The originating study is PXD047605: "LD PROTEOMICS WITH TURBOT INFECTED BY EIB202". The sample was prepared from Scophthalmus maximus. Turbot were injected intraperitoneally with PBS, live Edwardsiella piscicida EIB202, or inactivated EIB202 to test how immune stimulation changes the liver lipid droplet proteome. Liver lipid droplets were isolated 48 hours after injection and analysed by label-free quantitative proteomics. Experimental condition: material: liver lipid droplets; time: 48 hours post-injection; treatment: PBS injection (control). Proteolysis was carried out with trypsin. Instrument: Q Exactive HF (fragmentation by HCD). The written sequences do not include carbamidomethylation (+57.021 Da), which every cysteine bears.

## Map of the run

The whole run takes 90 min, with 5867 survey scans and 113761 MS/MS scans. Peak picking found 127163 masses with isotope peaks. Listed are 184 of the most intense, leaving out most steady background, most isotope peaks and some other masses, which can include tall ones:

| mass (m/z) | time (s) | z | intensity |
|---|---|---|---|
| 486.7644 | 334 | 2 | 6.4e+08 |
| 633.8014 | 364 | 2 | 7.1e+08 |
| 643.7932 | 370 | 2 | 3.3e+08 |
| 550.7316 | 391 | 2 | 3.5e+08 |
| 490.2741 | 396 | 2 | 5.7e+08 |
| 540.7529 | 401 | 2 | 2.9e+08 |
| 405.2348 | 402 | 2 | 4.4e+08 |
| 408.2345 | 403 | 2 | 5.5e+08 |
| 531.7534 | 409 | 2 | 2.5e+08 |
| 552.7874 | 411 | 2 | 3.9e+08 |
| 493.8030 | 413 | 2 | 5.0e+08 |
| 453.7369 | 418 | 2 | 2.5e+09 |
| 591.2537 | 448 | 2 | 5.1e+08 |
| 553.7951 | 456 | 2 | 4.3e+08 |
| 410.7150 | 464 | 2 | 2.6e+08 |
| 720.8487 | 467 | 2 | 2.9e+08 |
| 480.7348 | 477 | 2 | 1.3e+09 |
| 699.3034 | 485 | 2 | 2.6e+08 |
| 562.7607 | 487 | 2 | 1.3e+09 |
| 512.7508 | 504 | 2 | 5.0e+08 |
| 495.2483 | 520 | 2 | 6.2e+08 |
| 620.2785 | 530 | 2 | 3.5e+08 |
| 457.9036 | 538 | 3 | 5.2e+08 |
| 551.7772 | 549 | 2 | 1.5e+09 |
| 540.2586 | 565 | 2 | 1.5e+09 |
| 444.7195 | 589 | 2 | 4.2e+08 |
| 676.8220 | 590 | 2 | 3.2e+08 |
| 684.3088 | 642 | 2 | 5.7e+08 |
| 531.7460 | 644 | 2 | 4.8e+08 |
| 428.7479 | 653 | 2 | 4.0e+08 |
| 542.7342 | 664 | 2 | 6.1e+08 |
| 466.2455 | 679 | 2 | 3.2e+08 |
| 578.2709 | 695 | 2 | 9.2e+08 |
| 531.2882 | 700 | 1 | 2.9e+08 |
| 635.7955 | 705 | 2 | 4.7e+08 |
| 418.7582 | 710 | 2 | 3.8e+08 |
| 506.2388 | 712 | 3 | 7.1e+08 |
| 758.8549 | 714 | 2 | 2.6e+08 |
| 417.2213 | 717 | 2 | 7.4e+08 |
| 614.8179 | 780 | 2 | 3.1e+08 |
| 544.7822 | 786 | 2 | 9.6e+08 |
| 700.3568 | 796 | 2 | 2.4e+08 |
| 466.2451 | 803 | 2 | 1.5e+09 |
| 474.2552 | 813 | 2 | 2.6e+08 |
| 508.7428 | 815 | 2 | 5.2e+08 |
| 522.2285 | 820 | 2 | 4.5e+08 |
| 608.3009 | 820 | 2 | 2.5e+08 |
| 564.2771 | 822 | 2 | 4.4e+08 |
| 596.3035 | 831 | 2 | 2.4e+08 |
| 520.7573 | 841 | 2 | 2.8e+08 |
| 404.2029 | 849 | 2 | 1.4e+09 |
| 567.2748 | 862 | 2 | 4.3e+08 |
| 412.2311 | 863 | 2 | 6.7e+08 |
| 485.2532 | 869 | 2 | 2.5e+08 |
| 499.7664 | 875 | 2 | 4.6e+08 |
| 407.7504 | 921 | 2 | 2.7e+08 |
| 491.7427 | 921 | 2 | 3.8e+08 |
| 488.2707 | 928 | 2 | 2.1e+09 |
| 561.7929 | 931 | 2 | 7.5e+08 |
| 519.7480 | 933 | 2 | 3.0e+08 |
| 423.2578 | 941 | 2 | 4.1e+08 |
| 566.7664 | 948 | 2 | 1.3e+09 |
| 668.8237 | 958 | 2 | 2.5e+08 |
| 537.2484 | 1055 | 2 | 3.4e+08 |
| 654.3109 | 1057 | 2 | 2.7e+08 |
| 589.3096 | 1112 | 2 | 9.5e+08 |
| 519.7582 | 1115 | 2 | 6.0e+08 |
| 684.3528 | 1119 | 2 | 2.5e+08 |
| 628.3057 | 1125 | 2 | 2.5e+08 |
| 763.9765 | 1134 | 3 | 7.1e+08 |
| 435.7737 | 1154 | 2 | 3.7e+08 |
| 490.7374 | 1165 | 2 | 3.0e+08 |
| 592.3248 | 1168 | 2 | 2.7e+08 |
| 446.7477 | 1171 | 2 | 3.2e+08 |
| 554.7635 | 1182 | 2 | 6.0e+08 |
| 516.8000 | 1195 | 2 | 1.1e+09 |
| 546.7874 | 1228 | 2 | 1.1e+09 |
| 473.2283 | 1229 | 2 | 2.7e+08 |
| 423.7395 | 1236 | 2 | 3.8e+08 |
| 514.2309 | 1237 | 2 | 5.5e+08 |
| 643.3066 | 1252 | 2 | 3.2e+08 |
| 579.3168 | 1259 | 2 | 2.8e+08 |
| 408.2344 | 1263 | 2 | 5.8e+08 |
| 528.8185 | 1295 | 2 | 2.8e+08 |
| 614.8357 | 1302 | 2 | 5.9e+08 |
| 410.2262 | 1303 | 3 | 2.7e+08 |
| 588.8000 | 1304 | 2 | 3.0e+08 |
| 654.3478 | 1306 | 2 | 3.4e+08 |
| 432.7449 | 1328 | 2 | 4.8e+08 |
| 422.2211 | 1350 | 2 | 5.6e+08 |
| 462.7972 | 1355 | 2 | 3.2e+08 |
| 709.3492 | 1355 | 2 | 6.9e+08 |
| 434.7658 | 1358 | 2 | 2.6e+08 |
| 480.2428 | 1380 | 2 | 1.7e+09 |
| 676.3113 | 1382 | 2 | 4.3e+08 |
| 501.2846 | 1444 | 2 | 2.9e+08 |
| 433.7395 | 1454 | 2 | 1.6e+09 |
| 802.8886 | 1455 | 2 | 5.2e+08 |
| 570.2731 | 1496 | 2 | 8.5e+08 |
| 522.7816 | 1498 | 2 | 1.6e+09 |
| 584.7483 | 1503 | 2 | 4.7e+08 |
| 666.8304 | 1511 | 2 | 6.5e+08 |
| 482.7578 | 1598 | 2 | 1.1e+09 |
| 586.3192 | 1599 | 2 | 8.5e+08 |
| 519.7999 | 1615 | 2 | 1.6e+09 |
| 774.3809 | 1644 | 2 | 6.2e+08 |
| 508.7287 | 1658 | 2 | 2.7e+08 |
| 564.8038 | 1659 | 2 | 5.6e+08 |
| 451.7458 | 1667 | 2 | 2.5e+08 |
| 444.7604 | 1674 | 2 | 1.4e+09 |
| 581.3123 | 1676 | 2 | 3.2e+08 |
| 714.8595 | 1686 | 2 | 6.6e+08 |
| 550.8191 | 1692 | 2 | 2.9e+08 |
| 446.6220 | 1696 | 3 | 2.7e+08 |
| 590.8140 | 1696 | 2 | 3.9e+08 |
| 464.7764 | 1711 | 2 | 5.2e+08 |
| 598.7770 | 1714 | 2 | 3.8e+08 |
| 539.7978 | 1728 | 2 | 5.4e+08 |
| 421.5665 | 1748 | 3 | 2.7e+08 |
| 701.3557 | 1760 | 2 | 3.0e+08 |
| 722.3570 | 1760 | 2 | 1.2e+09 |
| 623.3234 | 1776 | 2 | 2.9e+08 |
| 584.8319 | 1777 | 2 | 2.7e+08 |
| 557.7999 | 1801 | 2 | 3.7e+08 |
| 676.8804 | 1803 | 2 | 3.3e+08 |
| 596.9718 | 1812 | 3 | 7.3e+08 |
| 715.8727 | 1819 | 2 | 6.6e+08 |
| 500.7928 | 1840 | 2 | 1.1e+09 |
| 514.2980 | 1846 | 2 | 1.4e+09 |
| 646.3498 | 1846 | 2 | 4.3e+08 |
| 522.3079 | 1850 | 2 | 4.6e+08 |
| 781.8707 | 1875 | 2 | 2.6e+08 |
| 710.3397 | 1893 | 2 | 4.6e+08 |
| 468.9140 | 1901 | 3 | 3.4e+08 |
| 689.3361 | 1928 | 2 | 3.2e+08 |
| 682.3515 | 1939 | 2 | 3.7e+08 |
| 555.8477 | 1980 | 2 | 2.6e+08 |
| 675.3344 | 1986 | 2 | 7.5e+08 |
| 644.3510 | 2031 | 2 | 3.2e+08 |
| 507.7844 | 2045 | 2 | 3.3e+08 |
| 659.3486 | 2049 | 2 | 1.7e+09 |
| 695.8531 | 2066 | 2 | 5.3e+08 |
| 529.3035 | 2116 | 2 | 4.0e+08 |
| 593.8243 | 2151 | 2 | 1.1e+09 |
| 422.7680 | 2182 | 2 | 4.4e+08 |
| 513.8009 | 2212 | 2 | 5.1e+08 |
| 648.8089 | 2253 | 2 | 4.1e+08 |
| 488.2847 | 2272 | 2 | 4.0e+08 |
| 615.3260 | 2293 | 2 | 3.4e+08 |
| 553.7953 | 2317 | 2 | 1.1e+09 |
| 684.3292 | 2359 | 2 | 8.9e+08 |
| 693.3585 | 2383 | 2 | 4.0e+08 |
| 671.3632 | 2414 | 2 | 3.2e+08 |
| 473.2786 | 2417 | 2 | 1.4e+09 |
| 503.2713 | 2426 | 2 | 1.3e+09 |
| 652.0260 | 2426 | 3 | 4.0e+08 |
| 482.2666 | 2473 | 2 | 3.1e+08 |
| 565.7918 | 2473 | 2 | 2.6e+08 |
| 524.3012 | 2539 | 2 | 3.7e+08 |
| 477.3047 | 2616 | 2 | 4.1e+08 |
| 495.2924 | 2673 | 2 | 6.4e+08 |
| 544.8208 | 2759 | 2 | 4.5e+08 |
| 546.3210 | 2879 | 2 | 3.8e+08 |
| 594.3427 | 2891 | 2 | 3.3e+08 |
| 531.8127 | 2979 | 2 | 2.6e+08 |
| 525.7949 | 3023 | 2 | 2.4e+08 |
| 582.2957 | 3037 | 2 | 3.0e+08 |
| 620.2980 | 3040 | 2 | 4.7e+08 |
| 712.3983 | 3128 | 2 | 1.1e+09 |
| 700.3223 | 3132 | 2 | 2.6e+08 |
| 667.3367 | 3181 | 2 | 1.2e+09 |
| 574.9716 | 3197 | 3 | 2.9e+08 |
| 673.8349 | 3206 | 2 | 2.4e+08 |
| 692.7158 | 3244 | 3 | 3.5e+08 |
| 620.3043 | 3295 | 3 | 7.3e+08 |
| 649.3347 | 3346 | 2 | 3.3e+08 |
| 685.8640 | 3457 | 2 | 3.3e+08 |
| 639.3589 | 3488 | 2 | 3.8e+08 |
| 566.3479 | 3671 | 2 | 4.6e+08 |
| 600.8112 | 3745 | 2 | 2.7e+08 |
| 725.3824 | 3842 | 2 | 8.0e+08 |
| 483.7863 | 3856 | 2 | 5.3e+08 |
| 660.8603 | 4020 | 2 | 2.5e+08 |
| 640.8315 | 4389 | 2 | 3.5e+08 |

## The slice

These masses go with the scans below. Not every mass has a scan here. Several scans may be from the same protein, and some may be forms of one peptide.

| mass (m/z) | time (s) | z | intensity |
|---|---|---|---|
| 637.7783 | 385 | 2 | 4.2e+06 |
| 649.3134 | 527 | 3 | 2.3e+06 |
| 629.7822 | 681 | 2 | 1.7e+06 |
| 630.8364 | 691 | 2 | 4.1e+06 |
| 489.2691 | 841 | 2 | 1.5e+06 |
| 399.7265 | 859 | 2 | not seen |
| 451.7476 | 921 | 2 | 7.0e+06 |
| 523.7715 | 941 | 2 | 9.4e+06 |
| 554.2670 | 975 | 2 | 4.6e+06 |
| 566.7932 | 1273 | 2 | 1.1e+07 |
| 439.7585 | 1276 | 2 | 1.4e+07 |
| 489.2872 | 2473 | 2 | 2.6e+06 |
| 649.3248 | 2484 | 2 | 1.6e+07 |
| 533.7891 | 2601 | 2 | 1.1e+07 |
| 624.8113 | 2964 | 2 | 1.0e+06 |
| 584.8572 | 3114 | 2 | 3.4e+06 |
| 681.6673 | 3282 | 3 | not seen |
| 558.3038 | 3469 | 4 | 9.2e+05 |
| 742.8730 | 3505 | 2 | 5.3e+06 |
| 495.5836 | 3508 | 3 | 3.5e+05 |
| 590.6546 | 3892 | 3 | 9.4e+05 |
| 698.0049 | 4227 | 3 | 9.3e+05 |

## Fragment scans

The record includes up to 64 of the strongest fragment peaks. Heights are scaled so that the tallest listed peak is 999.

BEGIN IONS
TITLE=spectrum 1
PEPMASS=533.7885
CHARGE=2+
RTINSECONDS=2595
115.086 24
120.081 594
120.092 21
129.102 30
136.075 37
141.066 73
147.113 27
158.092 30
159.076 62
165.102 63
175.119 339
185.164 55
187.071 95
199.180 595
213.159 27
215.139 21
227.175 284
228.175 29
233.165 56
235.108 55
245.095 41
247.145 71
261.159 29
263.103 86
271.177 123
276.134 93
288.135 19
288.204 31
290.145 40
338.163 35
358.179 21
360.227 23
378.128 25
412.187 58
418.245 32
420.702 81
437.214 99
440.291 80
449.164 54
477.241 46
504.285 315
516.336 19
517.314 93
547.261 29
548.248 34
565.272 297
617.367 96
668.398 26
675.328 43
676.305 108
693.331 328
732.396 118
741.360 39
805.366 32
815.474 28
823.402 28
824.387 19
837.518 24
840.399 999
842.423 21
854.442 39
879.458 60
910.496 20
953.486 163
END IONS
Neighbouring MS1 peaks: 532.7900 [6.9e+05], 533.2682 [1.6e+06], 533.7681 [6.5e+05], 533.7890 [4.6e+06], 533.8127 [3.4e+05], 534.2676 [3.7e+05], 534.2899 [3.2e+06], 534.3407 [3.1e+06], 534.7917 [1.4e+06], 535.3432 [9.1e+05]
Peptide candidates:
1) LLFQQFDR, confident, 99%
Protein: Peflin (F2P81_023431, A0A6A4RWE7)
Assignments:
* 175.119 = y1
* 290.145 = y2
* 437.214 = y3
* 565.272 = y4
* 693.331 = y5
* 840.399 = y6
* 420.702 = y6^2+
* 953.486 = y7
* 477.241 = y7^2+
* 227.175 = b2
* 158.092 = y1-NH3
* 547.261 = y4-H2O
* 548.248 = y4-NH3
* 676.305 = y5-NH3
* 338.163 = y5-H2O^2+
* 412.187 = y6-NH3^2+
* 199.180 = a2
* 233.165 = LF-CO internal
* 235.108 = FD-CO internal
* 261.159 = LF internal
* 263.103 = FD internal
* 276.134 = FQ internal
* 120.081 = F immonium
Likely co-fragmented peptide: ADFDIPM[Oxidation]IK [z=2] - y1 147.113, b2 187.071, b4 449.164, y4 504.285, y5 617.367, y6 732.396, y7 879.458

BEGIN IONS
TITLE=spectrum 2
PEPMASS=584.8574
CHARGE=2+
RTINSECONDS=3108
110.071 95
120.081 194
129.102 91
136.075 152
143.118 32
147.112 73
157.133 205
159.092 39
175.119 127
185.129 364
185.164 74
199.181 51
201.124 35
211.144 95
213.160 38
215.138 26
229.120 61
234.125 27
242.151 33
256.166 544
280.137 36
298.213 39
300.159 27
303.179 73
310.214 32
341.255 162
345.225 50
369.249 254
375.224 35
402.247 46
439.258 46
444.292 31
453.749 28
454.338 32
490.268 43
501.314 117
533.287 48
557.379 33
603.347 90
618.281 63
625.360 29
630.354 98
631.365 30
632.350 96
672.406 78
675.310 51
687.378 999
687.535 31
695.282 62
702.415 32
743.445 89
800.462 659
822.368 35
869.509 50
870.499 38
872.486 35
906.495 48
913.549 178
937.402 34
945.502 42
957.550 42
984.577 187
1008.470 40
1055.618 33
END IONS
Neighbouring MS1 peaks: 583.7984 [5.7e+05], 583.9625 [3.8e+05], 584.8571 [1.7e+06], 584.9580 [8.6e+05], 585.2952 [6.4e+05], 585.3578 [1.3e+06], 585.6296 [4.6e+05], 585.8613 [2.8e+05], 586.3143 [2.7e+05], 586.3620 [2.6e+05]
Peptide candidates:
1) LAALIGEVVGAR, confident, 99%
Protein: Nucleolar protein 56 (SMAX5B_014230, A0A2U9BGP3)
Assignments:
* 175.119 = y1
* 303.179 = y3
* 402.247 = y4
* 501.314 = y5
* 630.354 = y6
* 687.378 = y7
* 800.462 = y8
* 913.549 = y9
* 984.577 = y10
* 1055.618 = y11
* 185.129 = b2
* 256.166 = b3
* 369.249 = b4
* 157.133 = a2
* 341.255 = a4
* 201.124 = EV-CO internal
* 229.120 = EV internal
* 298.213 = ALI internal

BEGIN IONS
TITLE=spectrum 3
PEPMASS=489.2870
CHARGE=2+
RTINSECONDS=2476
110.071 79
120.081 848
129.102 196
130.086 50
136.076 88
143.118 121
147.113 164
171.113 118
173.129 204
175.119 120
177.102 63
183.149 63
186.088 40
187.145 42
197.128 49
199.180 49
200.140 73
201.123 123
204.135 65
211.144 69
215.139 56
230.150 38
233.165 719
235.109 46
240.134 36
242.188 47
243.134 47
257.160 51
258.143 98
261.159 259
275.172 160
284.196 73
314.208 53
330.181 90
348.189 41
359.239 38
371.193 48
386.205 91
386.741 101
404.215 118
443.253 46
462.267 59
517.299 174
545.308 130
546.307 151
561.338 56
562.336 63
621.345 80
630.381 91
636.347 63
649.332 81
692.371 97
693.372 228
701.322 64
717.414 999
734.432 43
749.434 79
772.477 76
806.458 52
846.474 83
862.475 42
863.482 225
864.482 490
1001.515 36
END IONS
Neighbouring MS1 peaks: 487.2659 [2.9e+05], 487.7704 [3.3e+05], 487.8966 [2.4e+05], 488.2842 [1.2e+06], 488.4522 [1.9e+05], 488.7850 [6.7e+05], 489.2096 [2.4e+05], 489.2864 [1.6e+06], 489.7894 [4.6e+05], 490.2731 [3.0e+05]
Peptide candidates:
1) IFSILEQK, confident, 99%
Protein: histidine--tRNA ligase (SMAX5B_015342, A0A2U9C7J2)
Assignments:
* 147.113 = y1
* 275.172 = y2
* 404.215 = y3
* 517.299 = y4
* 630.381 = y5
* 717.414 = y6
* 864.482 = y7
* 261.159 = b2
* 348.189 = b3
* 129.102 = y1-H2O
* 130.086 = y1-NH3
* 257.160 = y2-H2O
* 258.143 = y2-NH3
* 386.205 = y3-H2O
* 846.474 = y7-H2O
* 330.181 = b3-H2O
* 233.165 = a2
* 173.129 = SI-CO internal
* 201.123 = SI internal
* 215.139 = LE-CO internal
* 235.109 = FS internal
* 243.134 = LE internal
* 314.208 = SIL internal
* 371.193 = LEQ internal
* 443.253 = SILE internal
* 120.081 = F immonium

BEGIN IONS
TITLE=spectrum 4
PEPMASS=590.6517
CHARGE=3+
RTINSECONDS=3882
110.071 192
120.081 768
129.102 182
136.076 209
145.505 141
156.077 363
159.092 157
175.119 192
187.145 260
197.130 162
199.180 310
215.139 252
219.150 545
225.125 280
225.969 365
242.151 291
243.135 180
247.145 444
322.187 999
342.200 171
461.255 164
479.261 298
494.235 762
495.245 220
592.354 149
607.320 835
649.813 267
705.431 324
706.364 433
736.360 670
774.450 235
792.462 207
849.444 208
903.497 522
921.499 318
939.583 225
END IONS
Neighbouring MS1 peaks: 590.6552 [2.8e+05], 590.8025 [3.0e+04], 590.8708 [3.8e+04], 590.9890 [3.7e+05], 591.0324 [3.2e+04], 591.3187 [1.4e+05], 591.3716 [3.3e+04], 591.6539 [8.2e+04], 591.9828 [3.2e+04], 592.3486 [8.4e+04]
Peptide candidates:
1) IVHEILSELELGDFR, confident, 99%
Protein: histidine--tRNA ligase (SMAX5B_015342, A0A2U9C7J2)
Assignments:
* 175.119 = y1
* 322.187 = y2
* 494.235 = y4
* 607.320 = y5
* 736.360 = y6
* 849.444 = y7
* 479.261 = b4
* 705.431 = b6
* 792.462 = b7
* 921.499 = b8
* 461.255 = b8^2+
* 774.450 = b7-H2O
* 903.497 = b8-H2O
* 215.139 = EI-CO internal
* 225.125 = EI-H2O internal
* 243.135 = EI internal
* 110.071 = H immonium
* 120.081 = F immonium

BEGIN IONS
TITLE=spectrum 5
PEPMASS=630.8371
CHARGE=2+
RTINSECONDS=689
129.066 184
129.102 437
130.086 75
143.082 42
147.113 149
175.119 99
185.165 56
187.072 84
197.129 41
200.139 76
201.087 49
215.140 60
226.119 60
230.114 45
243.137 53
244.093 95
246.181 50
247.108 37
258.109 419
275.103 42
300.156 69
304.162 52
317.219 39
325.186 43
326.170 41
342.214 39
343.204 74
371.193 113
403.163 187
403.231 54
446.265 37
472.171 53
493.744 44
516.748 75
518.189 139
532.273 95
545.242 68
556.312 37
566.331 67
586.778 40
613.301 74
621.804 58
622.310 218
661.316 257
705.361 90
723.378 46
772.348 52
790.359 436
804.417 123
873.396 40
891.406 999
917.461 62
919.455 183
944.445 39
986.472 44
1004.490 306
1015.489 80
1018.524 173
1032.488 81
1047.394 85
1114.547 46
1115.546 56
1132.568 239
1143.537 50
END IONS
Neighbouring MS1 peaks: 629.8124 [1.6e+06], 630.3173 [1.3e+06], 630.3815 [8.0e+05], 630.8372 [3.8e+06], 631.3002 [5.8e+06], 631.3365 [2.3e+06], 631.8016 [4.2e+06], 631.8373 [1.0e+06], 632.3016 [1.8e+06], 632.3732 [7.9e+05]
Peptide candidates:
1) KNVDVMQEAVK, confident, 99%
Protein: Nucleolar protein 56 (SMAX5B_014230, A0A2U9BGP3)
Assignments:
* 147.113 = y1
* 246.181 = y2
* 317.219 = y3
* 446.265 = y4
* 705.361 = y6
* 919.455 = y8
* 1018.524 = y9
* 1132.568 = y10
* 342.214 = b3
* 556.312 = b5
* 944.445 = b8
* 1015.489 = b9
* 1114.547 = b10
* 129.102 = y1-H2O
* 130.086 = y1-NH3
* 1115.546 = y10-NH3
* 226.119 = b2-NH3
* 325.186 = b3-NH3
* 300.156 = EAV internal
Likely co-fragmented peptide: AGELTEEEVER [z=2] - b2 129.066, y1 175.119, b3 258.109, y2 304.162, b4 371.193, y3 403.231, y4 532.273, y5 661.316, y6 790.359, y7 891.406, y8 1004.490

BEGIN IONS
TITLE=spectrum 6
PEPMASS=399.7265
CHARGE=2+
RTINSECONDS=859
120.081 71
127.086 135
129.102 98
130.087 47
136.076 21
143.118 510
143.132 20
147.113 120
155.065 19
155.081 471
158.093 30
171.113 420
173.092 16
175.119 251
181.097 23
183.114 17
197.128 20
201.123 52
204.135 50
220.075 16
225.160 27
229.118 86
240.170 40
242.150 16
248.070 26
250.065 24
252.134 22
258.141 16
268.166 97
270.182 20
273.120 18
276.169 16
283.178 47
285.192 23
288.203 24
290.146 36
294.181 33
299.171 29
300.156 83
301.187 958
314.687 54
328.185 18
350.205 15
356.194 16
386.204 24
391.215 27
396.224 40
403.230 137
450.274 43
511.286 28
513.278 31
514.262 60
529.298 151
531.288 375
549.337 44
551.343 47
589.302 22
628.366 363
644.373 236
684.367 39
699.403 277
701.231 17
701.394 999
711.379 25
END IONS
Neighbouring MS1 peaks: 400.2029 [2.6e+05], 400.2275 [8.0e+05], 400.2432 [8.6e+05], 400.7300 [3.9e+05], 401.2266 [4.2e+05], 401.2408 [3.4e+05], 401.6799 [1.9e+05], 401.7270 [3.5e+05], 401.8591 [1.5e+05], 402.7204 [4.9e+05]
Peptide candidates:
1) PGIQLDR, confident, 99%
Protein: Peflin (F2P81_023431, A0A6A4RWE7)
Assignments:
* 175.119 = y1
* 290.146 = y2
* 403.230 = y3
* 531.288 = y4
* 644.373 = y5
* 701.394 = y6
* 155.081 = b2
* 268.166 = b3
* 396.224 = b4
* 158.093 = y1-NH3
* 273.120 = y2-NH3
* 386.204 = y3-NH3
* 513.278 = y4-H2O
* 514.262 = y4-NH3
* 684.367 = y6-NH3
* 127.086 = a2
* 240.170 = a3
* 391.215 = precursor-NH3^2+
* 143.118 = GI-CO internal
* 171.113 = GI internal
* 201.123 = LD-CO internal
* 229.118 = LD internal
* 242.150 = IQ internal
* 299.171 = GIQ internal

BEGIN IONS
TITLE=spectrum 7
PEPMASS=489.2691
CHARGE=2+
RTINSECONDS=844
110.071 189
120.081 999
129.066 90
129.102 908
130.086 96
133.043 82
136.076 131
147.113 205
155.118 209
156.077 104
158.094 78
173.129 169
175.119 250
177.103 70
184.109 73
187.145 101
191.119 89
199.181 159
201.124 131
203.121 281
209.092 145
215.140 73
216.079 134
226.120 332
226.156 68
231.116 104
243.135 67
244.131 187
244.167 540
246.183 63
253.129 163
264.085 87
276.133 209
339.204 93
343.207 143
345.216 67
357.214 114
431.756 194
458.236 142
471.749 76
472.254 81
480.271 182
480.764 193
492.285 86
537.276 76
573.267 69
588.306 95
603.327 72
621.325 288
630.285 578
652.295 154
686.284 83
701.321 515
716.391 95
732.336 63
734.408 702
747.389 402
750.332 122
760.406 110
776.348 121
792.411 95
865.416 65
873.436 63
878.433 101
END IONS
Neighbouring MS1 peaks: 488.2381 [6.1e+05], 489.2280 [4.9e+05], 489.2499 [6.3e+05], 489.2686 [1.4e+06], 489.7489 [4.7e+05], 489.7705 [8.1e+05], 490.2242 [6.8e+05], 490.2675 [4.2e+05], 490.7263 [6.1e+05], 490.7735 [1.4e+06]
Peptide candidates:
1) DKLEFTPK, confident, 99%
Protein: Peflin (F2P81_023431, A0A6A4RWE7)
Assignments:
* 147.113 = y1
* 244.167 = y2
* 345.216 = y3
* 492.285 = y4
* 621.325 = y5
* 734.408 = y6
* 431.756 = y7^2+
* 244.131 = b2
* 357.214 = b3
* 129.102 = y1-H2O
* 130.086 = y1-NH3
* 226.156 = y2-H2O
* 716.391 = y6-H2O
* 226.120 = b2-H2O
* 339.204 = b3-H2O
* 480.271 = precursor-H2O^2+
* 480.764 = precursor-NH3^2+
* 120.081 = F immonium

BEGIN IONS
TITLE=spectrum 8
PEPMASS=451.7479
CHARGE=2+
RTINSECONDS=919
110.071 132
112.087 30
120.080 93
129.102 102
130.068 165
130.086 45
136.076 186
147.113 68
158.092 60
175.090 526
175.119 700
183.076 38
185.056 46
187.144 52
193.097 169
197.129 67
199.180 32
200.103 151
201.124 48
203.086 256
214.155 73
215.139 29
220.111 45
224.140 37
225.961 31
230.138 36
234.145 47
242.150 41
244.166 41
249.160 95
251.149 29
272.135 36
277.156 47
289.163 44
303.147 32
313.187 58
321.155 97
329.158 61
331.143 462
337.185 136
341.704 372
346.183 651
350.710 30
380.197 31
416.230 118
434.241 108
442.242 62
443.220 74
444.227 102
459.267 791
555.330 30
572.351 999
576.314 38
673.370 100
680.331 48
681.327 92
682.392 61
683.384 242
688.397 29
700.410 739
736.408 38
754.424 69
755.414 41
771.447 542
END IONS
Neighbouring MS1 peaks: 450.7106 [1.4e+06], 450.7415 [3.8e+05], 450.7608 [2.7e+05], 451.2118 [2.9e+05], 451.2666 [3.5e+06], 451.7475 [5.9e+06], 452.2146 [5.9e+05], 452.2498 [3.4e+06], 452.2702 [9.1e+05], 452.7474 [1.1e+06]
Peptide candidates:
1) MAQLIGNR, confident, 99%
Protein: Nucleolar protein 56 (SMAX5B_014230, A0A2U9BGP3)
Assignments:
* 175.119 = y1
* 289.163 = y2
* 346.183 = y3
* 459.267 = y4
* 230.138 = y4^2+
* 572.351 = y5
* 700.410 = y6
* 350.710 = y6^2+
* 771.447 = y7
* 203.086 = b2
* 331.143 = b3
* 444.227 = b4
* 158.092 = y1-NH3
* 272.135 = y2-NH3
* 329.158 = y3-NH3
* 442.242 = y4-NH3
* 555.330 = y5-NH3
* 683.384 = y6-NH3
* 754.424 = y7-NH3
* 175.090 = a2
* 303.147 = a3
* 416.230 = a4
* 200.103 = AQ internal
* 214.155 = QL-CO internal
* 242.150 = QL internal
* 313.187 = AQL internal
* 112.087 = R-NH3 immonium

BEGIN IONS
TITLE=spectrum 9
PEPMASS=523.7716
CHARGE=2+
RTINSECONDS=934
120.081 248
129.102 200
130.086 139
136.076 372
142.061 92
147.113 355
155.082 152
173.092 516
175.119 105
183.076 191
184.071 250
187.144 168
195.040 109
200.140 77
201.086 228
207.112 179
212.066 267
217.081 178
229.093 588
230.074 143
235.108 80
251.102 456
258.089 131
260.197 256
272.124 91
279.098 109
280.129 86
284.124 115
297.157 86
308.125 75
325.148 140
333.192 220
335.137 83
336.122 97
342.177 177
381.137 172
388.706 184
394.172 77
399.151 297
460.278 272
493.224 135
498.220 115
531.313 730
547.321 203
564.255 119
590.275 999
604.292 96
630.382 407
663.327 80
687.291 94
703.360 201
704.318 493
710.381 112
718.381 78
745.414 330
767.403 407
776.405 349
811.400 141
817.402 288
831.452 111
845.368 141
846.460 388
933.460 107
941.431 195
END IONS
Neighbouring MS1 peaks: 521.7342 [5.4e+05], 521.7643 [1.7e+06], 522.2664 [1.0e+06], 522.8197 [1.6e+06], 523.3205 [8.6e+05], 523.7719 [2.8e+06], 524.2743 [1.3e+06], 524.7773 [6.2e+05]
Peptide candidates:
1) EATDVAAEIK, confident, 99%
Protein: Nucleolar protein 56 (SMAX5B_014230, A0A2U9BGP3)
Assignments:
* 147.113 = y1
* 260.197 = y2
* 460.278 = y4
* 531.313 = y5
* 630.382 = y6
* 745.414 = y7
* 846.460 = y8
* 201.086 = b2
* 129.102 = y1-H2O
* 130.086 = y1-NH3
* 183.076 = b2-H2O
* 284.124 = b3-H2O
* 399.151 = b4-H2O
* 498.220 = b5-H2O
* 173.092 = a2
* 272.124 = AAE internal
Likely co-fragmented peptide: NNLNPCWK [z=2] - b2 229.093, y2 333.192, b3 342.177, y3 493.224, y4 590.275, y5 704.318, y6 817.402

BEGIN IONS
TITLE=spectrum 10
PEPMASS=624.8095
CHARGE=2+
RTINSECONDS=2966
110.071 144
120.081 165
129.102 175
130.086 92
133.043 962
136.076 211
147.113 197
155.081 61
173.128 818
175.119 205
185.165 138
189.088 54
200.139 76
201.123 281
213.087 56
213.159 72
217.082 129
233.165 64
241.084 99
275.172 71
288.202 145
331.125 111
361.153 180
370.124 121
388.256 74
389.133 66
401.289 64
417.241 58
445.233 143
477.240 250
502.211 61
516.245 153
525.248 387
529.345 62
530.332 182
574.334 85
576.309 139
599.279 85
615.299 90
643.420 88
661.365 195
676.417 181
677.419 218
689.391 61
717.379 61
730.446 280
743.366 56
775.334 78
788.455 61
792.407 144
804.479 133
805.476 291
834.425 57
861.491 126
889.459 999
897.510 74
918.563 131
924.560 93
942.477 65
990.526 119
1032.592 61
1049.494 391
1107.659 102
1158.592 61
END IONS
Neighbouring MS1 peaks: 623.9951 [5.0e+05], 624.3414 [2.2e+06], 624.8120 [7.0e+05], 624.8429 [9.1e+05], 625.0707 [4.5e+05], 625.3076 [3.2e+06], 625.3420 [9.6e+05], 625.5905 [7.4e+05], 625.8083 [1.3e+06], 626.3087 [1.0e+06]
Peptide candidates:
1) EEEMSILELR, probable, 90%
Protein: Peflin (F2P81_023431, A0A6A4RWE7)
Assignments:
* 175.119 = y1
* 288.202 = y2
* 417.241 = y3
* 530.332 = y4
* 643.420 = y5
* 730.446 = y6
* 861.491 = y7
* 990.526 = y8
* 241.084 = b2-H2O
* 370.124 = b3-H2O

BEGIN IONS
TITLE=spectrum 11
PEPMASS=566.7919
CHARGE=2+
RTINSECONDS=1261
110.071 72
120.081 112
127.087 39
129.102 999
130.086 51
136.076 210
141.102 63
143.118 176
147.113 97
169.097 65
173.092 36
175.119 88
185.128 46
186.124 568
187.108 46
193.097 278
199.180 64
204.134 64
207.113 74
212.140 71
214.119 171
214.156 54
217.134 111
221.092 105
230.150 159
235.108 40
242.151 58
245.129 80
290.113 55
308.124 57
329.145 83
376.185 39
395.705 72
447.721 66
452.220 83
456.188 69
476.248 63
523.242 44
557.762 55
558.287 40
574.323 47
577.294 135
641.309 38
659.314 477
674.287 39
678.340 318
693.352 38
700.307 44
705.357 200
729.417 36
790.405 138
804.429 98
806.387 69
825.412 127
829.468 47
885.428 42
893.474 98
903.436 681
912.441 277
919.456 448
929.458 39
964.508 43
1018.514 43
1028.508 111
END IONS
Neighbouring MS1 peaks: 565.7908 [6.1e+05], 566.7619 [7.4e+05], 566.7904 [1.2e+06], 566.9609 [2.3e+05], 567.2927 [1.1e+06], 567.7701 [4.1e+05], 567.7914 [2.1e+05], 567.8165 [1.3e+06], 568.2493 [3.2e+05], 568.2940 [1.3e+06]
Peptide candidates:
1) TKPFPWGDGK, probable, 90%
Protein: Cytochrome c oxidase subunit (SMAX5B_018769, A0A2U9BQW3)
Assignments:
* 147.113 = y1
* 204.134 = y2
* 376.185 = y4
* 659.314 = y6
* 806.387 = y7
* 903.436 = y8
* 452.220 = y8^2+
* 230.150 = b2
* 929.458 = b8
* 129.102 = y1-H2O
* 130.086 = y1-NH3
* 186.124 = y2-H2O
* 187.108 = y2-NH3
* 641.309 = y6-H2O
* 885.428 = y8-H2O
* 212.140 = b2-H2O
* 456.188 = PWGD internal
* 700.307 = PFPWGD internal
* 120.081 = F immonium
Likely co-fragmented peptide: GYSFTTTAER [z=2] - y1 175.119, b2 221.092, b3 308.124, y4 476.248, y5 577.294, y6 678.340, y7 825.412, y8 912.441

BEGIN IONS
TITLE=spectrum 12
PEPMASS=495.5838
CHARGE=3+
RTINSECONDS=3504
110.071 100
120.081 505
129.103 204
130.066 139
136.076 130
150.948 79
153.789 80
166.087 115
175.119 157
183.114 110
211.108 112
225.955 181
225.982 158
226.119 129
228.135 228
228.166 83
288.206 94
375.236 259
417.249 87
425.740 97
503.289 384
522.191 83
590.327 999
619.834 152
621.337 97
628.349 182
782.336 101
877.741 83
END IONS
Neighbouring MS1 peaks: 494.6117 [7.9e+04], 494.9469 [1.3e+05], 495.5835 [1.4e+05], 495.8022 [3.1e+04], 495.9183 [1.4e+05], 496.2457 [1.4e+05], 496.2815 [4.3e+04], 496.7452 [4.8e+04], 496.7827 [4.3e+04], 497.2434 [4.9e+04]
Peptide candidates:
1) LNYEDFLSGAVTR, confident, 98%
Protein: Peflin (F2P81_023431, A0A6A4RWE7)
Assignments:
* 175.119 = y1
* 375.236 = y3
* 503.289 = y5
* 590.327 = y6
* 425.740 = y8^2+
* 228.135 = b2
* 782.336 = b6
* 211.108 = b2-NH3
* 120.081 = F immonium
* 136.076 = Y immonium

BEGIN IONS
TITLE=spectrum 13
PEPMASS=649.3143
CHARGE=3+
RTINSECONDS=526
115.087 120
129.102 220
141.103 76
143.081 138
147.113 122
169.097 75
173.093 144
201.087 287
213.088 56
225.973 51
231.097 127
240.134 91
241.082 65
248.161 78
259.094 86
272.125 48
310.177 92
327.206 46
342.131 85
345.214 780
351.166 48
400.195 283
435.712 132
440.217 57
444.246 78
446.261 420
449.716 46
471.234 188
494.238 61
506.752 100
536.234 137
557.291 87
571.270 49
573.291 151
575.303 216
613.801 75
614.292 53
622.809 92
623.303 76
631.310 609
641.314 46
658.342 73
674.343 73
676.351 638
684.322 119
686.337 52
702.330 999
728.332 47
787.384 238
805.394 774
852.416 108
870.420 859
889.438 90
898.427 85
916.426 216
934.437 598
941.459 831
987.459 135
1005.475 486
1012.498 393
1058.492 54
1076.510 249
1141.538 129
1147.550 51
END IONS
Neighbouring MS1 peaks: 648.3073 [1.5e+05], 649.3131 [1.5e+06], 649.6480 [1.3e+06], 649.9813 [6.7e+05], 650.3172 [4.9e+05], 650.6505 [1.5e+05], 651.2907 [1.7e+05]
Peptide candidates:
1) KSEVEEPAAAEETETPTK, confident, 99%
Protein: Nucleolar protein 56 (SMAX5B_014230, A0A2U9BGP3)
Assignments:
* 147.113 = y1
* 248.161 = y2
* 345.214 = y3
* 446.261 = y4
* 575.303 = y5
* 676.351 = y6
* 805.394 = y7
* 934.437 = y8
* 1005.475 = y9
* 1076.510 = y10
* 1147.550 = y11
* 622.809 = y12^2+
* 173.093 = b3^2+
* 444.246 = b4
* 573.291 = b5
* 702.330 = b6
* 400.195 = b7^2+
* 870.420 = b8
* 435.712 = b8^2+
* 941.459 = b9
* 471.234 = b9^2+
* 1012.498 = b10
* 506.752 = b10^2+
* 1141.538 = b11
* 571.270 = b11^2+
* 129.102 = y1-H2O
* 327.206 = y3-H2O
* 557.291 = y5-H2O
* 658.342 = y6-H2O
* 787.384 = y7-H2O
* 916.426 = y8-H2O
* 987.459 = y9-H2O
* 494.238 = y9-H2O^2+
* 1058.492 = y10-H2O
* 613.801 = y12-H2O^2+
* 614.292 = y12-NH3^2+
* 684.322 = b6-H2O
* 852.416 = b8-H2O
* 115.087 = AA-CO internal
* 141.103 = PA-CO internal
* 143.081 = AA internal
* 169.097 = PA internal
* 201.087 = AE internal
* 213.088 = ET-H2O internal
* 231.097 = ET internal
* 240.134 = PAA internal
* 241.082 = EE-H2O internal
* 259.094 = EE internal
* 272.125 = AAE internal
* 440.217 = PAAAE internal

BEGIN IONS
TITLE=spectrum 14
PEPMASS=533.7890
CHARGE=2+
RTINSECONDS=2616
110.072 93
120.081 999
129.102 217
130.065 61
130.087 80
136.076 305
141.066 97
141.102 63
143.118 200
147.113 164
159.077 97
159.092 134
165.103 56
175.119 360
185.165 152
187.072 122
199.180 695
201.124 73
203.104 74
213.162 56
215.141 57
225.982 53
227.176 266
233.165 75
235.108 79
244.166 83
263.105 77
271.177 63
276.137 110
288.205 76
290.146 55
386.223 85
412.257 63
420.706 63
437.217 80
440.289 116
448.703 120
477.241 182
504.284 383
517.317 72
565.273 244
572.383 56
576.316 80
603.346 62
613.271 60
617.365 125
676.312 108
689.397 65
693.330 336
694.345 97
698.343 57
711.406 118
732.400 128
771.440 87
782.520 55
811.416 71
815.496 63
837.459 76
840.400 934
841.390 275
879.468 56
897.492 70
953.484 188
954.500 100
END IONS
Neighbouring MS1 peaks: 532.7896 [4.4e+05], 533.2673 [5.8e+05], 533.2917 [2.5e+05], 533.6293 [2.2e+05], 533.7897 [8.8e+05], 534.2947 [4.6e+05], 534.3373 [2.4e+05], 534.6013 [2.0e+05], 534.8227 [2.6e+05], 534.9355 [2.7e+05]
Same precursor as scan 1 and at about the same time. The peaks in common include scan 1's y2, y3, y4, y5, y6, y6^2+, y7 and y7^2+.
Peptide candidates:
1) LLFQQFDR, confident, 99%
Protein: Peflin (F2P81_023431, A0A6A4RWE7)
Assignments:
* 175.119 = y1
* 290.146 = y2
* 437.217 = y3
* 565.273 = y4
* 693.330 = y5
* 840.400 = y6
* 420.706 = y6^2+
* 953.484 = y7
* 477.241 = y7^2+
* 227.176 = b2
* 676.312 = y5-NH3
* 199.180 = a2
* 235.108 = FD-CO internal
* 263.105 = FD internal
* 276.137 = FQ internal
* 120.081 = F immonium
Likely co-fragmented peptide: ADFDIPM[Oxidation]IK [z=2] - y1 147.113, b2 187.072, y4 504.284, y5 617.365, y6 732.400, y7 879.468

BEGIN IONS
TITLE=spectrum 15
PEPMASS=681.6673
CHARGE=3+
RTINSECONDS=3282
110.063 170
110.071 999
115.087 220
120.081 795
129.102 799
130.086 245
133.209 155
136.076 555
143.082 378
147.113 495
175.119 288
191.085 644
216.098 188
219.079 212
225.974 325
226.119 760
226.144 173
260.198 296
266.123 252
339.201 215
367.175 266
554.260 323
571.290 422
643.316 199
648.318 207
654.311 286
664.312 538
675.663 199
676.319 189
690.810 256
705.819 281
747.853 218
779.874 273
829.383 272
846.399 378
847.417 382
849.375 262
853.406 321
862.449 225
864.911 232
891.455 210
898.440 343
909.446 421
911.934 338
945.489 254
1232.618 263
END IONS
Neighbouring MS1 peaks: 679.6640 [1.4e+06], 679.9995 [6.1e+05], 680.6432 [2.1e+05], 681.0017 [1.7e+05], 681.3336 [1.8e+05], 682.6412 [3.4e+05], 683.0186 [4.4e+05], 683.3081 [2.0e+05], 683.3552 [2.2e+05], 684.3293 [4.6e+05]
Peptide candidates: no confident match

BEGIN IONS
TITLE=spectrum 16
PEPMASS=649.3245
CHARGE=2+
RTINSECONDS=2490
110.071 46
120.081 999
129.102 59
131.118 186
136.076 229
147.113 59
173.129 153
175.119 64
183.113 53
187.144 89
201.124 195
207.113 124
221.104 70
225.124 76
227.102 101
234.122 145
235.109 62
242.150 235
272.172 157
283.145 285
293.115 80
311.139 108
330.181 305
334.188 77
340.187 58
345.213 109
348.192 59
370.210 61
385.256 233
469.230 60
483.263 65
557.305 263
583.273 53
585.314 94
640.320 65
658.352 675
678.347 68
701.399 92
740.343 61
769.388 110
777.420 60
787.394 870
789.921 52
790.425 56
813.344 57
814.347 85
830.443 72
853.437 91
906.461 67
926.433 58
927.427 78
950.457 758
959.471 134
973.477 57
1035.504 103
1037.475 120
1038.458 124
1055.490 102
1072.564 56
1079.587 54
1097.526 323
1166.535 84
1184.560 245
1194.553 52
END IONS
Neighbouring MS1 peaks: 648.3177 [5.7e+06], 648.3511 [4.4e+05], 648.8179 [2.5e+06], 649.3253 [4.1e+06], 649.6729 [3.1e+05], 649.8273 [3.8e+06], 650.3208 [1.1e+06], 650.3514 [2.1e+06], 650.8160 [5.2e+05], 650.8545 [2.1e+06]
Peptide candidates:
1) LSFYETGDLPR, confident, 99%
Protein: Nucleolar protein 56 (SMAX5B_014230, A0A2U9BGP3)
Assignments:
* 175.119 = y1
* 272.172 = y2
* 385.256 = y3
* 557.305 = y5
* 658.352 = y6
* 787.394 = y7
* 950.457 = y8
* 1097.526 = y9
* 1184.560 = y10
* 201.124 = b2
* 348.192 = b3
* 769.388 = y7-H2O
* 183.113 = b2-H2O
* 330.181 = b3-H2O
* 173.129 = a2
* 640.320 = precursor-H2O^2+
* 207.113 = SF-CO internal
* 235.109 = SF internal
* 283.145 = FY-CO internal
* 293.115 = YE internal
* 311.139 = FY internal
* 120.081 = F immonium
* 136.076 = Y immonium
Likely co-fragmented peptide: NFEEVAFDPTK [z=2] - y1 147.113, y3 345.213, y6 678.347, y7 777.420, y8 906.461, y9 1035.504

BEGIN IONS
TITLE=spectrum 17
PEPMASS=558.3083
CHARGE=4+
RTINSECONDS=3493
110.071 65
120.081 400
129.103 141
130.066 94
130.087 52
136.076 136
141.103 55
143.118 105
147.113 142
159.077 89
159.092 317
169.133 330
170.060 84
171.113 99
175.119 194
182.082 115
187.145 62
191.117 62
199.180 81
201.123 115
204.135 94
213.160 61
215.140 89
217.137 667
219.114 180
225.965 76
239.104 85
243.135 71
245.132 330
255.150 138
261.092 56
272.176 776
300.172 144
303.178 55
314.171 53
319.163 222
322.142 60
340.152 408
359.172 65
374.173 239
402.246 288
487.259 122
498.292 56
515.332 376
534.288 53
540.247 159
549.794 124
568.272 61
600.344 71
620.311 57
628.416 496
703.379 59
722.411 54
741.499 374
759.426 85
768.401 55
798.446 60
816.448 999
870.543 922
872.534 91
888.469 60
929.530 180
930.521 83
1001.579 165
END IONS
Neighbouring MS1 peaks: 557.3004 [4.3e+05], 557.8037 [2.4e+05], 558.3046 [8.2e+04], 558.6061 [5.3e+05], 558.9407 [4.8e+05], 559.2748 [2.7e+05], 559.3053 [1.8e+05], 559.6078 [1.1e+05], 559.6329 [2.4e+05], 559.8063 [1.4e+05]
Peptide candidates: no confident match

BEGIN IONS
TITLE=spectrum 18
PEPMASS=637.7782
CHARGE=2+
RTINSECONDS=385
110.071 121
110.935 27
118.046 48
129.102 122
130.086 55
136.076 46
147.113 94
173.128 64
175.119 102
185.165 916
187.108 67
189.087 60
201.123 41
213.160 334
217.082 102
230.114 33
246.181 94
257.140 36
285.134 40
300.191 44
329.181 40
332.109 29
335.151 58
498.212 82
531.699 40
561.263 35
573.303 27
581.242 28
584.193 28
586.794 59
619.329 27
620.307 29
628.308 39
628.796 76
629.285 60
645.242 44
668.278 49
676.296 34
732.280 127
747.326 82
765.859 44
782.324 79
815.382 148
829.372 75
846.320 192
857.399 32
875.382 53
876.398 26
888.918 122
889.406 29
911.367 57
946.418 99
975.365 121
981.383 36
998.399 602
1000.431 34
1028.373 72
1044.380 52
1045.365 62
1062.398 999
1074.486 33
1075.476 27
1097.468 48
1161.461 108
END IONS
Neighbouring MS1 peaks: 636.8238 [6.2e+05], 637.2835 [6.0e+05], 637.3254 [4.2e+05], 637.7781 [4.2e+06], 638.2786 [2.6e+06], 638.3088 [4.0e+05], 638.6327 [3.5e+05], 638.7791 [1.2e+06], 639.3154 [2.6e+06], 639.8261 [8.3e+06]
Peptide candidates:
1) IVSENSM[Oxidation]YCR, confident, 99%
Protein: Nucleolar protein 56 (SMAX5B_014230, A0A2U9BGP3)
Assignments:
* 175.119 = y1
* 335.151 = y2
* 498.212 = y3
* 645.242 = y4
* 732.280 = y5
* 846.320 = y6
* 975.365 = y7
* 1062.398 = y8
* 531.699 = y8^2+
* 1161.461 = y9
* 581.242 = y9^2+
* 213.160 = b2
* 300.191 = b3
* 668.278 = y5-CH4SO
* 782.324 = y6-CH4SO
* 911.367 = y7-CH4SO
* 998.399 = y8-CH4SO
* 1044.380 = y8-H2O
* 1045.365 = y8-NH3
* 1097.468 = y9-CH4SO
* 185.165 = a2
* 187.108 = VS internal
* 189.087 = SE-CO internal
* 217.082 = SE internal
* 136.076 = Y immonium

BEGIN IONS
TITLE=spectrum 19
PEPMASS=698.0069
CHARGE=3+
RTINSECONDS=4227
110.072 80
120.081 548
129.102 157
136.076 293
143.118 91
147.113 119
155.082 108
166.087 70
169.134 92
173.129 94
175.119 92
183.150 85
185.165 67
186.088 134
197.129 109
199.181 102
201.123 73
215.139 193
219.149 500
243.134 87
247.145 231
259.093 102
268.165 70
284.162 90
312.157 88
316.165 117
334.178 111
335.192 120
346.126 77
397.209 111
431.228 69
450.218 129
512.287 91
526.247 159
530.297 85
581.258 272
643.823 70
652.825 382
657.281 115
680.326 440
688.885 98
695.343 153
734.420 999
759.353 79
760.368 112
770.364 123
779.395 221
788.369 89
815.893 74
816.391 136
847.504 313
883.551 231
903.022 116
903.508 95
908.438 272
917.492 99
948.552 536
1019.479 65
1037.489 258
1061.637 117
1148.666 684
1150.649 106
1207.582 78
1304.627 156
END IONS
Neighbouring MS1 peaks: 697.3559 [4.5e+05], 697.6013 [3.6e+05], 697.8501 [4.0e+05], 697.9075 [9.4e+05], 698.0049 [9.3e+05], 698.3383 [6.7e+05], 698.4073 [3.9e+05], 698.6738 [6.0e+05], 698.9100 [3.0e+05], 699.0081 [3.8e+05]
Peptide candidates:
1) ELSEESLPGLEEVVMDSTK, confident, 99%
Protein: Nucleolar protein 56 (SMAX5B_014230, A0A2U9BGP3)
Assignments:
* 147.113 = y1
* 335.192 = y3
* 450.218 = y4
* 581.258 = y5
* 680.326 = y6
* 779.395 = y7
* 908.438 = y8
* 1037.489 = y9
* 1207.582 = y11
* 1304.627 = y12
* 652.825 = y12^2+
* 243.134 = b2
* 788.369 = b7
* 129.102 = y1-H2O
* 1019.479 = y9-H2O
* 643.823 = y12-H2O^2+
* 312.157 = b3-H2O
* 657.281 = b6-H2O
* 770.364 = b7-H2O
* 215.139 = a2
* 760.368 = a7
* 268.165 = LPG internal
* 346.126 = SEE internal
* 397.209 = PGLE internal
* 526.247 = PGLEE internal

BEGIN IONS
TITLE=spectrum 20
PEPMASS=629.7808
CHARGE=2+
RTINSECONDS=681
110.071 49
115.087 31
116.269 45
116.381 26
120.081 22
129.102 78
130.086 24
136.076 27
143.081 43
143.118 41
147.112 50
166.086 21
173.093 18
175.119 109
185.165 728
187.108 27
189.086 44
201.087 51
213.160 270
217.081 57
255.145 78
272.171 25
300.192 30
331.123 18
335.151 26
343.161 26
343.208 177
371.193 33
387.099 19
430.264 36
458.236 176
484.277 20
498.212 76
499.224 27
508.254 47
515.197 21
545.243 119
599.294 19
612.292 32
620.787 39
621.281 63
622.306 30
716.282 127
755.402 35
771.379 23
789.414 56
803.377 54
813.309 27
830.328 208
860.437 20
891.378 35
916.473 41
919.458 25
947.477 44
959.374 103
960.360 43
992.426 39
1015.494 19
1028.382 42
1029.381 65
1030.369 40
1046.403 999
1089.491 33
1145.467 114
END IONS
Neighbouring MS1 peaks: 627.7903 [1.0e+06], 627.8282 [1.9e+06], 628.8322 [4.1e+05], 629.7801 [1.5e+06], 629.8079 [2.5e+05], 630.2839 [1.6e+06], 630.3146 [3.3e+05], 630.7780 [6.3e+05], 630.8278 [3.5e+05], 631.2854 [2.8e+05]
Against scan 18, the neutral mass is about 15.99 Da lighter. The peaks in common include scan 18's b2, b3, y1, y2 and y3. Moved by the same mass: that scan's y5 to 716.282, y6 to 830.328, y7 to 959.374, y8 to 1046.403, y9 to 1145.467.
Peptide candidates:
1) IVSENSMYCR, confident, 99%
Protein: Nucleolar protein 56 (SMAX5B_014230, A0A2U9BGP3)
Assignments:
* 175.119 = y1
* 335.151 = y2
* 498.212 = y3
* 716.282 = y5
* 830.328 = y6
* 959.374 = y7
* 1046.403 = y8
* 1145.467 = y9
* 213.160 = b2
* 300.192 = b3
* 813.309 = y6-NH3
* 1028.382 = y8-H2O
* 1029.381 = y8-NH3
* 515.197 = y8-NH3^2+
* 612.292 = b6-H2O
* 185.165 = a2
* 187.108 = VS internal
* 189.086 = SE-CO internal
* 217.081 = SE internal
* 331.123 = SEN internal
* 136.076 = Y immonium

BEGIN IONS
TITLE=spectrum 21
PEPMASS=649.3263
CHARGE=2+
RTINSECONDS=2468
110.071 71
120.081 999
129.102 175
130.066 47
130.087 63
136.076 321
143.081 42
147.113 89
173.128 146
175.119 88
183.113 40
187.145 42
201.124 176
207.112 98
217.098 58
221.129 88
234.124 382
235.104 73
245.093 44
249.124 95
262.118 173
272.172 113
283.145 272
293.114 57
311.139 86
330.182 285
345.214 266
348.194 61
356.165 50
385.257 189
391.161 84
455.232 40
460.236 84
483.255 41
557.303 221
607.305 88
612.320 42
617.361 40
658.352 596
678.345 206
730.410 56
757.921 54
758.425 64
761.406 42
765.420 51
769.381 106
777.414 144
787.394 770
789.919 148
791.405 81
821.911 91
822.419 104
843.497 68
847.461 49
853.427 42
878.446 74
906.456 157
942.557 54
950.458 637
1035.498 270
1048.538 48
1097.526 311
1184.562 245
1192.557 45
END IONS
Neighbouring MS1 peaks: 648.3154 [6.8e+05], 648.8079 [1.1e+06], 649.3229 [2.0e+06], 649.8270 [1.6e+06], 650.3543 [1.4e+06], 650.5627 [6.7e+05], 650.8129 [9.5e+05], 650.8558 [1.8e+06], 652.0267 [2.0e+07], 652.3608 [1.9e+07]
The same precursor as scan 16 and at about the same time. Shared peaks include scan 16's y2, y3, y5, y6, y7, y8, y9 and y10.
Peptide candidates:
1) LSFYETGDLPR, confident, 99%
Protein: Nucleolar protein 56 (SMAX5B_014230, A0A2U9BGP3)
Assignments:
* 175.119 = y1
* 272.172 = y2
* 385.257 = y3
* 557.303 = y5
* 658.352 = y6
* 787.394 = y7
* 950.458 = y8
* 1097.526 = y9
* 1184.562 = y10
* 201.124 = b2
* 348.194 = b3
* 483.255 = y4-NH3
* 769.381 = y7-H2O
* 183.113 = b2-H2O
* 330.182 = b3-H2O
* 173.128 = a2
* 283.145 = FY-CO internal
* 293.114 = YE internal
* 311.139 = FY internal
* 120.081 = F immonium
* 136.076 = Y immonium
Likely co-fragmented peptide: NFEEVAFDPTK [z=2] - y1 147.113, b2 262.118, y3 345.214, b3 391.161, y5 607.305, y6 678.345, y7 777.414, y8 906.456, y9 1035.498

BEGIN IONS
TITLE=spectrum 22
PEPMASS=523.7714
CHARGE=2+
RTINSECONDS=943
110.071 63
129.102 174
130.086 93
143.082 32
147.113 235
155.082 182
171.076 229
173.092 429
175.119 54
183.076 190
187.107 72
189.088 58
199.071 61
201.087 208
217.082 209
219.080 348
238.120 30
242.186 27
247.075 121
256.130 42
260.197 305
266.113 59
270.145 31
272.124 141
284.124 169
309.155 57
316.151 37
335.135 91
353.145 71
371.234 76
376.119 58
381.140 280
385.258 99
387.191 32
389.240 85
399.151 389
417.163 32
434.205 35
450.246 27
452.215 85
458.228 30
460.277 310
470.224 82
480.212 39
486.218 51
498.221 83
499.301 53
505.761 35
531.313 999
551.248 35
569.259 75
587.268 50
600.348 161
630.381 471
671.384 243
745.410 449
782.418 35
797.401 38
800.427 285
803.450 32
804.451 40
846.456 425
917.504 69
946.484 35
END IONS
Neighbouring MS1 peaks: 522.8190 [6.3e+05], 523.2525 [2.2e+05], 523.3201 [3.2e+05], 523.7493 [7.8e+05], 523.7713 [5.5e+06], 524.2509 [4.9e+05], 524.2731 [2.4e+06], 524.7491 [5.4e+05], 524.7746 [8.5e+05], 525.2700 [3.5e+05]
The same precursor as scan 9 and at about the same time. Recurring here: scan 9's b2, y1, y2, y4, y5, y6, y7 and y8.
Peptide candidates:
1) EATDVAAEIK, confident, 99%
Protein: Nucleolar protein 56 (SMAX5B_014230, A0A2U9BGP3)
Assignments:
* 147.113 = y1
* 260.197 = y2
* 389.240 = y3
* 460.277 = y4
* 531.313 = y5
* 630.381 = y6
* 745.410 = y7
* 846.456 = y8
* 201.087 = b2
* 417.163 = b4
* 587.268 = b6
* 129.102 = y1-H2O
* 130.086 = y1-NH3
* 242.186 = y2-H2O
* 450.246 = y9-H2O^2+
* 183.076 = b2-H2O
* 284.124 = b3-H2O
* 399.151 = b4-H2O
* 498.221 = b5-H2O
* 569.259 = b6-H2O
* 173.092 = a2
* 143.082 = AA internal
* 189.088 = TD-CO internal
* 199.071 = TD-H2O internal
* 217.082 = TD internal
* 272.124 = AAE internal
* 316.151 = TDV internal
Likely co-fragmented peptide: DMEATNPIR [z=2] - y1 175.119, b2 247.075, b3 376.119, y3 385.258, y4 499.301, y5 600.348, y6 671.384, y7 800.427

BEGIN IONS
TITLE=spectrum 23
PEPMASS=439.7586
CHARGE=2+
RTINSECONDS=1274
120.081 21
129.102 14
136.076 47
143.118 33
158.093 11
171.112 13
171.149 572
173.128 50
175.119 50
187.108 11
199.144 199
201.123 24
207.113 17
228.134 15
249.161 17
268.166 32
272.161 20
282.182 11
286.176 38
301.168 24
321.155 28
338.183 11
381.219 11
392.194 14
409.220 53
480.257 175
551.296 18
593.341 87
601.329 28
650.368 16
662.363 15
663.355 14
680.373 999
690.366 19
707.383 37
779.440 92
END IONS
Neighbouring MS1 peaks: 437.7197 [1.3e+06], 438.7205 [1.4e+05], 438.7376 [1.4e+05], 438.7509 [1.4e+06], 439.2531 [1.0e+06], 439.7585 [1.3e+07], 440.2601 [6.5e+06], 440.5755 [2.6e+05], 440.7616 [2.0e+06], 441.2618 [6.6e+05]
Peptide candidates:
1) VVSLAAYR, confident, 99%
Protein: Nucleolar protein 56 (SMAX5B_014230, A0A2U9BGP3)
Assignments:
* 175.119 = y1
* 338.183 = y2
* 409.220 = y3
* 480.257 = y4
* 593.341 = y5
* 680.373 = y6
* 779.440 = y7
* 199.144 = b2
* 286.176 = b3
* 158.093 = y1-NH3
* 321.155 = y2-NH3
* 392.194 = y3-NH3
* 662.363 = y6-H2O
* 381.219 = y7-H2O^2+
* 268.166 = b3-H2O
* 171.149 = a2
* 173.128 = SL-CO internal
* 187.108 = VS internal
* 201.123 = SL internal
* 272.161 = SLA internal
* 136.076 = Y immonium

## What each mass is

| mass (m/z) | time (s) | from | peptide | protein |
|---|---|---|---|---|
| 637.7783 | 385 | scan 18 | IVSENSM[Oxidation]YCR | Nucleolar protein 56 (A0A2U9BGP3) |
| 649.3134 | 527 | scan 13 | KSEVEEPAAAEETETPTK | Nucleolar protein 56 (A0A2U9BGP3) |
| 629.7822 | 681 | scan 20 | IVSENSMYCR | Nucleolar protein 56 (A0A2U9BGP3) |
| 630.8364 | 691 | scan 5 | KNVDVMQEAVK | Nucleolar protein 56 (A0A2U9BGP3) |
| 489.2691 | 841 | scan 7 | DKLEFTPK | Peflin (A0A6A4RWE7) |
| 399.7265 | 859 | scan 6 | PGIQLDR | Peflin (A0A6A4RWE7) |
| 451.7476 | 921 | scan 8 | MAQLIGNR | Nucleolar protein 56 (A0A2U9BGP3) |
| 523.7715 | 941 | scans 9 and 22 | EATDVAAEIK | Nucleolar protein 56 (A0A2U9BGP3) |
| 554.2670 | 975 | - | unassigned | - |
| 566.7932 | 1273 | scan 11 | TKPFPWGDGK | Cytochrome c oxidase subunit (A0A2U9BQW3) |
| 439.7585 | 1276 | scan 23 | VVSLAAYR | Nucleolar protein 56 (A0A2U9BGP3) |
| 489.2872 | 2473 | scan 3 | IFSILEQK | histidine--tRNA ligase (A0A2U9C7J2) |
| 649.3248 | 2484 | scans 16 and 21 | LSFYETGDLPR | Nucleolar protein 56 (A0A2U9BGP3) |
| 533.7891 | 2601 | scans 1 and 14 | LLFQQFDR | Peflin (A0A6A4RWE7) |
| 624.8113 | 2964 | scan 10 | EEEMSILELR | Peflin (A0A6A4RWE7) |
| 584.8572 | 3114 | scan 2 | LAALIGEVVGAR | Nucleolar protein 56 (A0A2U9BGP3) |
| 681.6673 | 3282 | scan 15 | unassigned | - |
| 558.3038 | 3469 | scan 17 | unassigned | - |
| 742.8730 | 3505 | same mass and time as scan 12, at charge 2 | LNYEDFLSGAVTR | Peflin (A0A6A4RWE7) |
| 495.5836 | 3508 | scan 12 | LNYEDFLSGAVTR | Peflin (A0A6A4RWE7) |
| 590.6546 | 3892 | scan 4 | IVHEILSELELGDFR | histidine--tRNA ligase (A0A2U9C7J2) |
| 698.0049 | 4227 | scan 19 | ELSEESLPGLEEVVMDSTK | Nucleolar protein 56 (A0A2U9BGP3) |

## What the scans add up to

- Scans 1, 6, 7, 10, 12 and 14: 5 peptides of Peflin (F2P81_023431, A0A6A4RWE7). These scans cover residues 27-34, 75-81, 109-121, 241-250 and 271-278 of its 289 residues.
- Scans 2, 5, 8, 9, 13, 16, 18, 19, 20, 21, 22 and 23: 9 peptides of Nucleolar protein 56 (SMAX5B_014230, A0A2U9BGP3). These scans cover residues 292-309, 311-329, 360-367, 385-396, 494-525 and 598-615 of its 645 residues.
- Scans 3 and 4: 2 peptides of histidine--tRNA ligase (SMAX5B_015342, A0A2U9C7J2). These scans cover residues 201-215 and 406-413 of its 522 residues.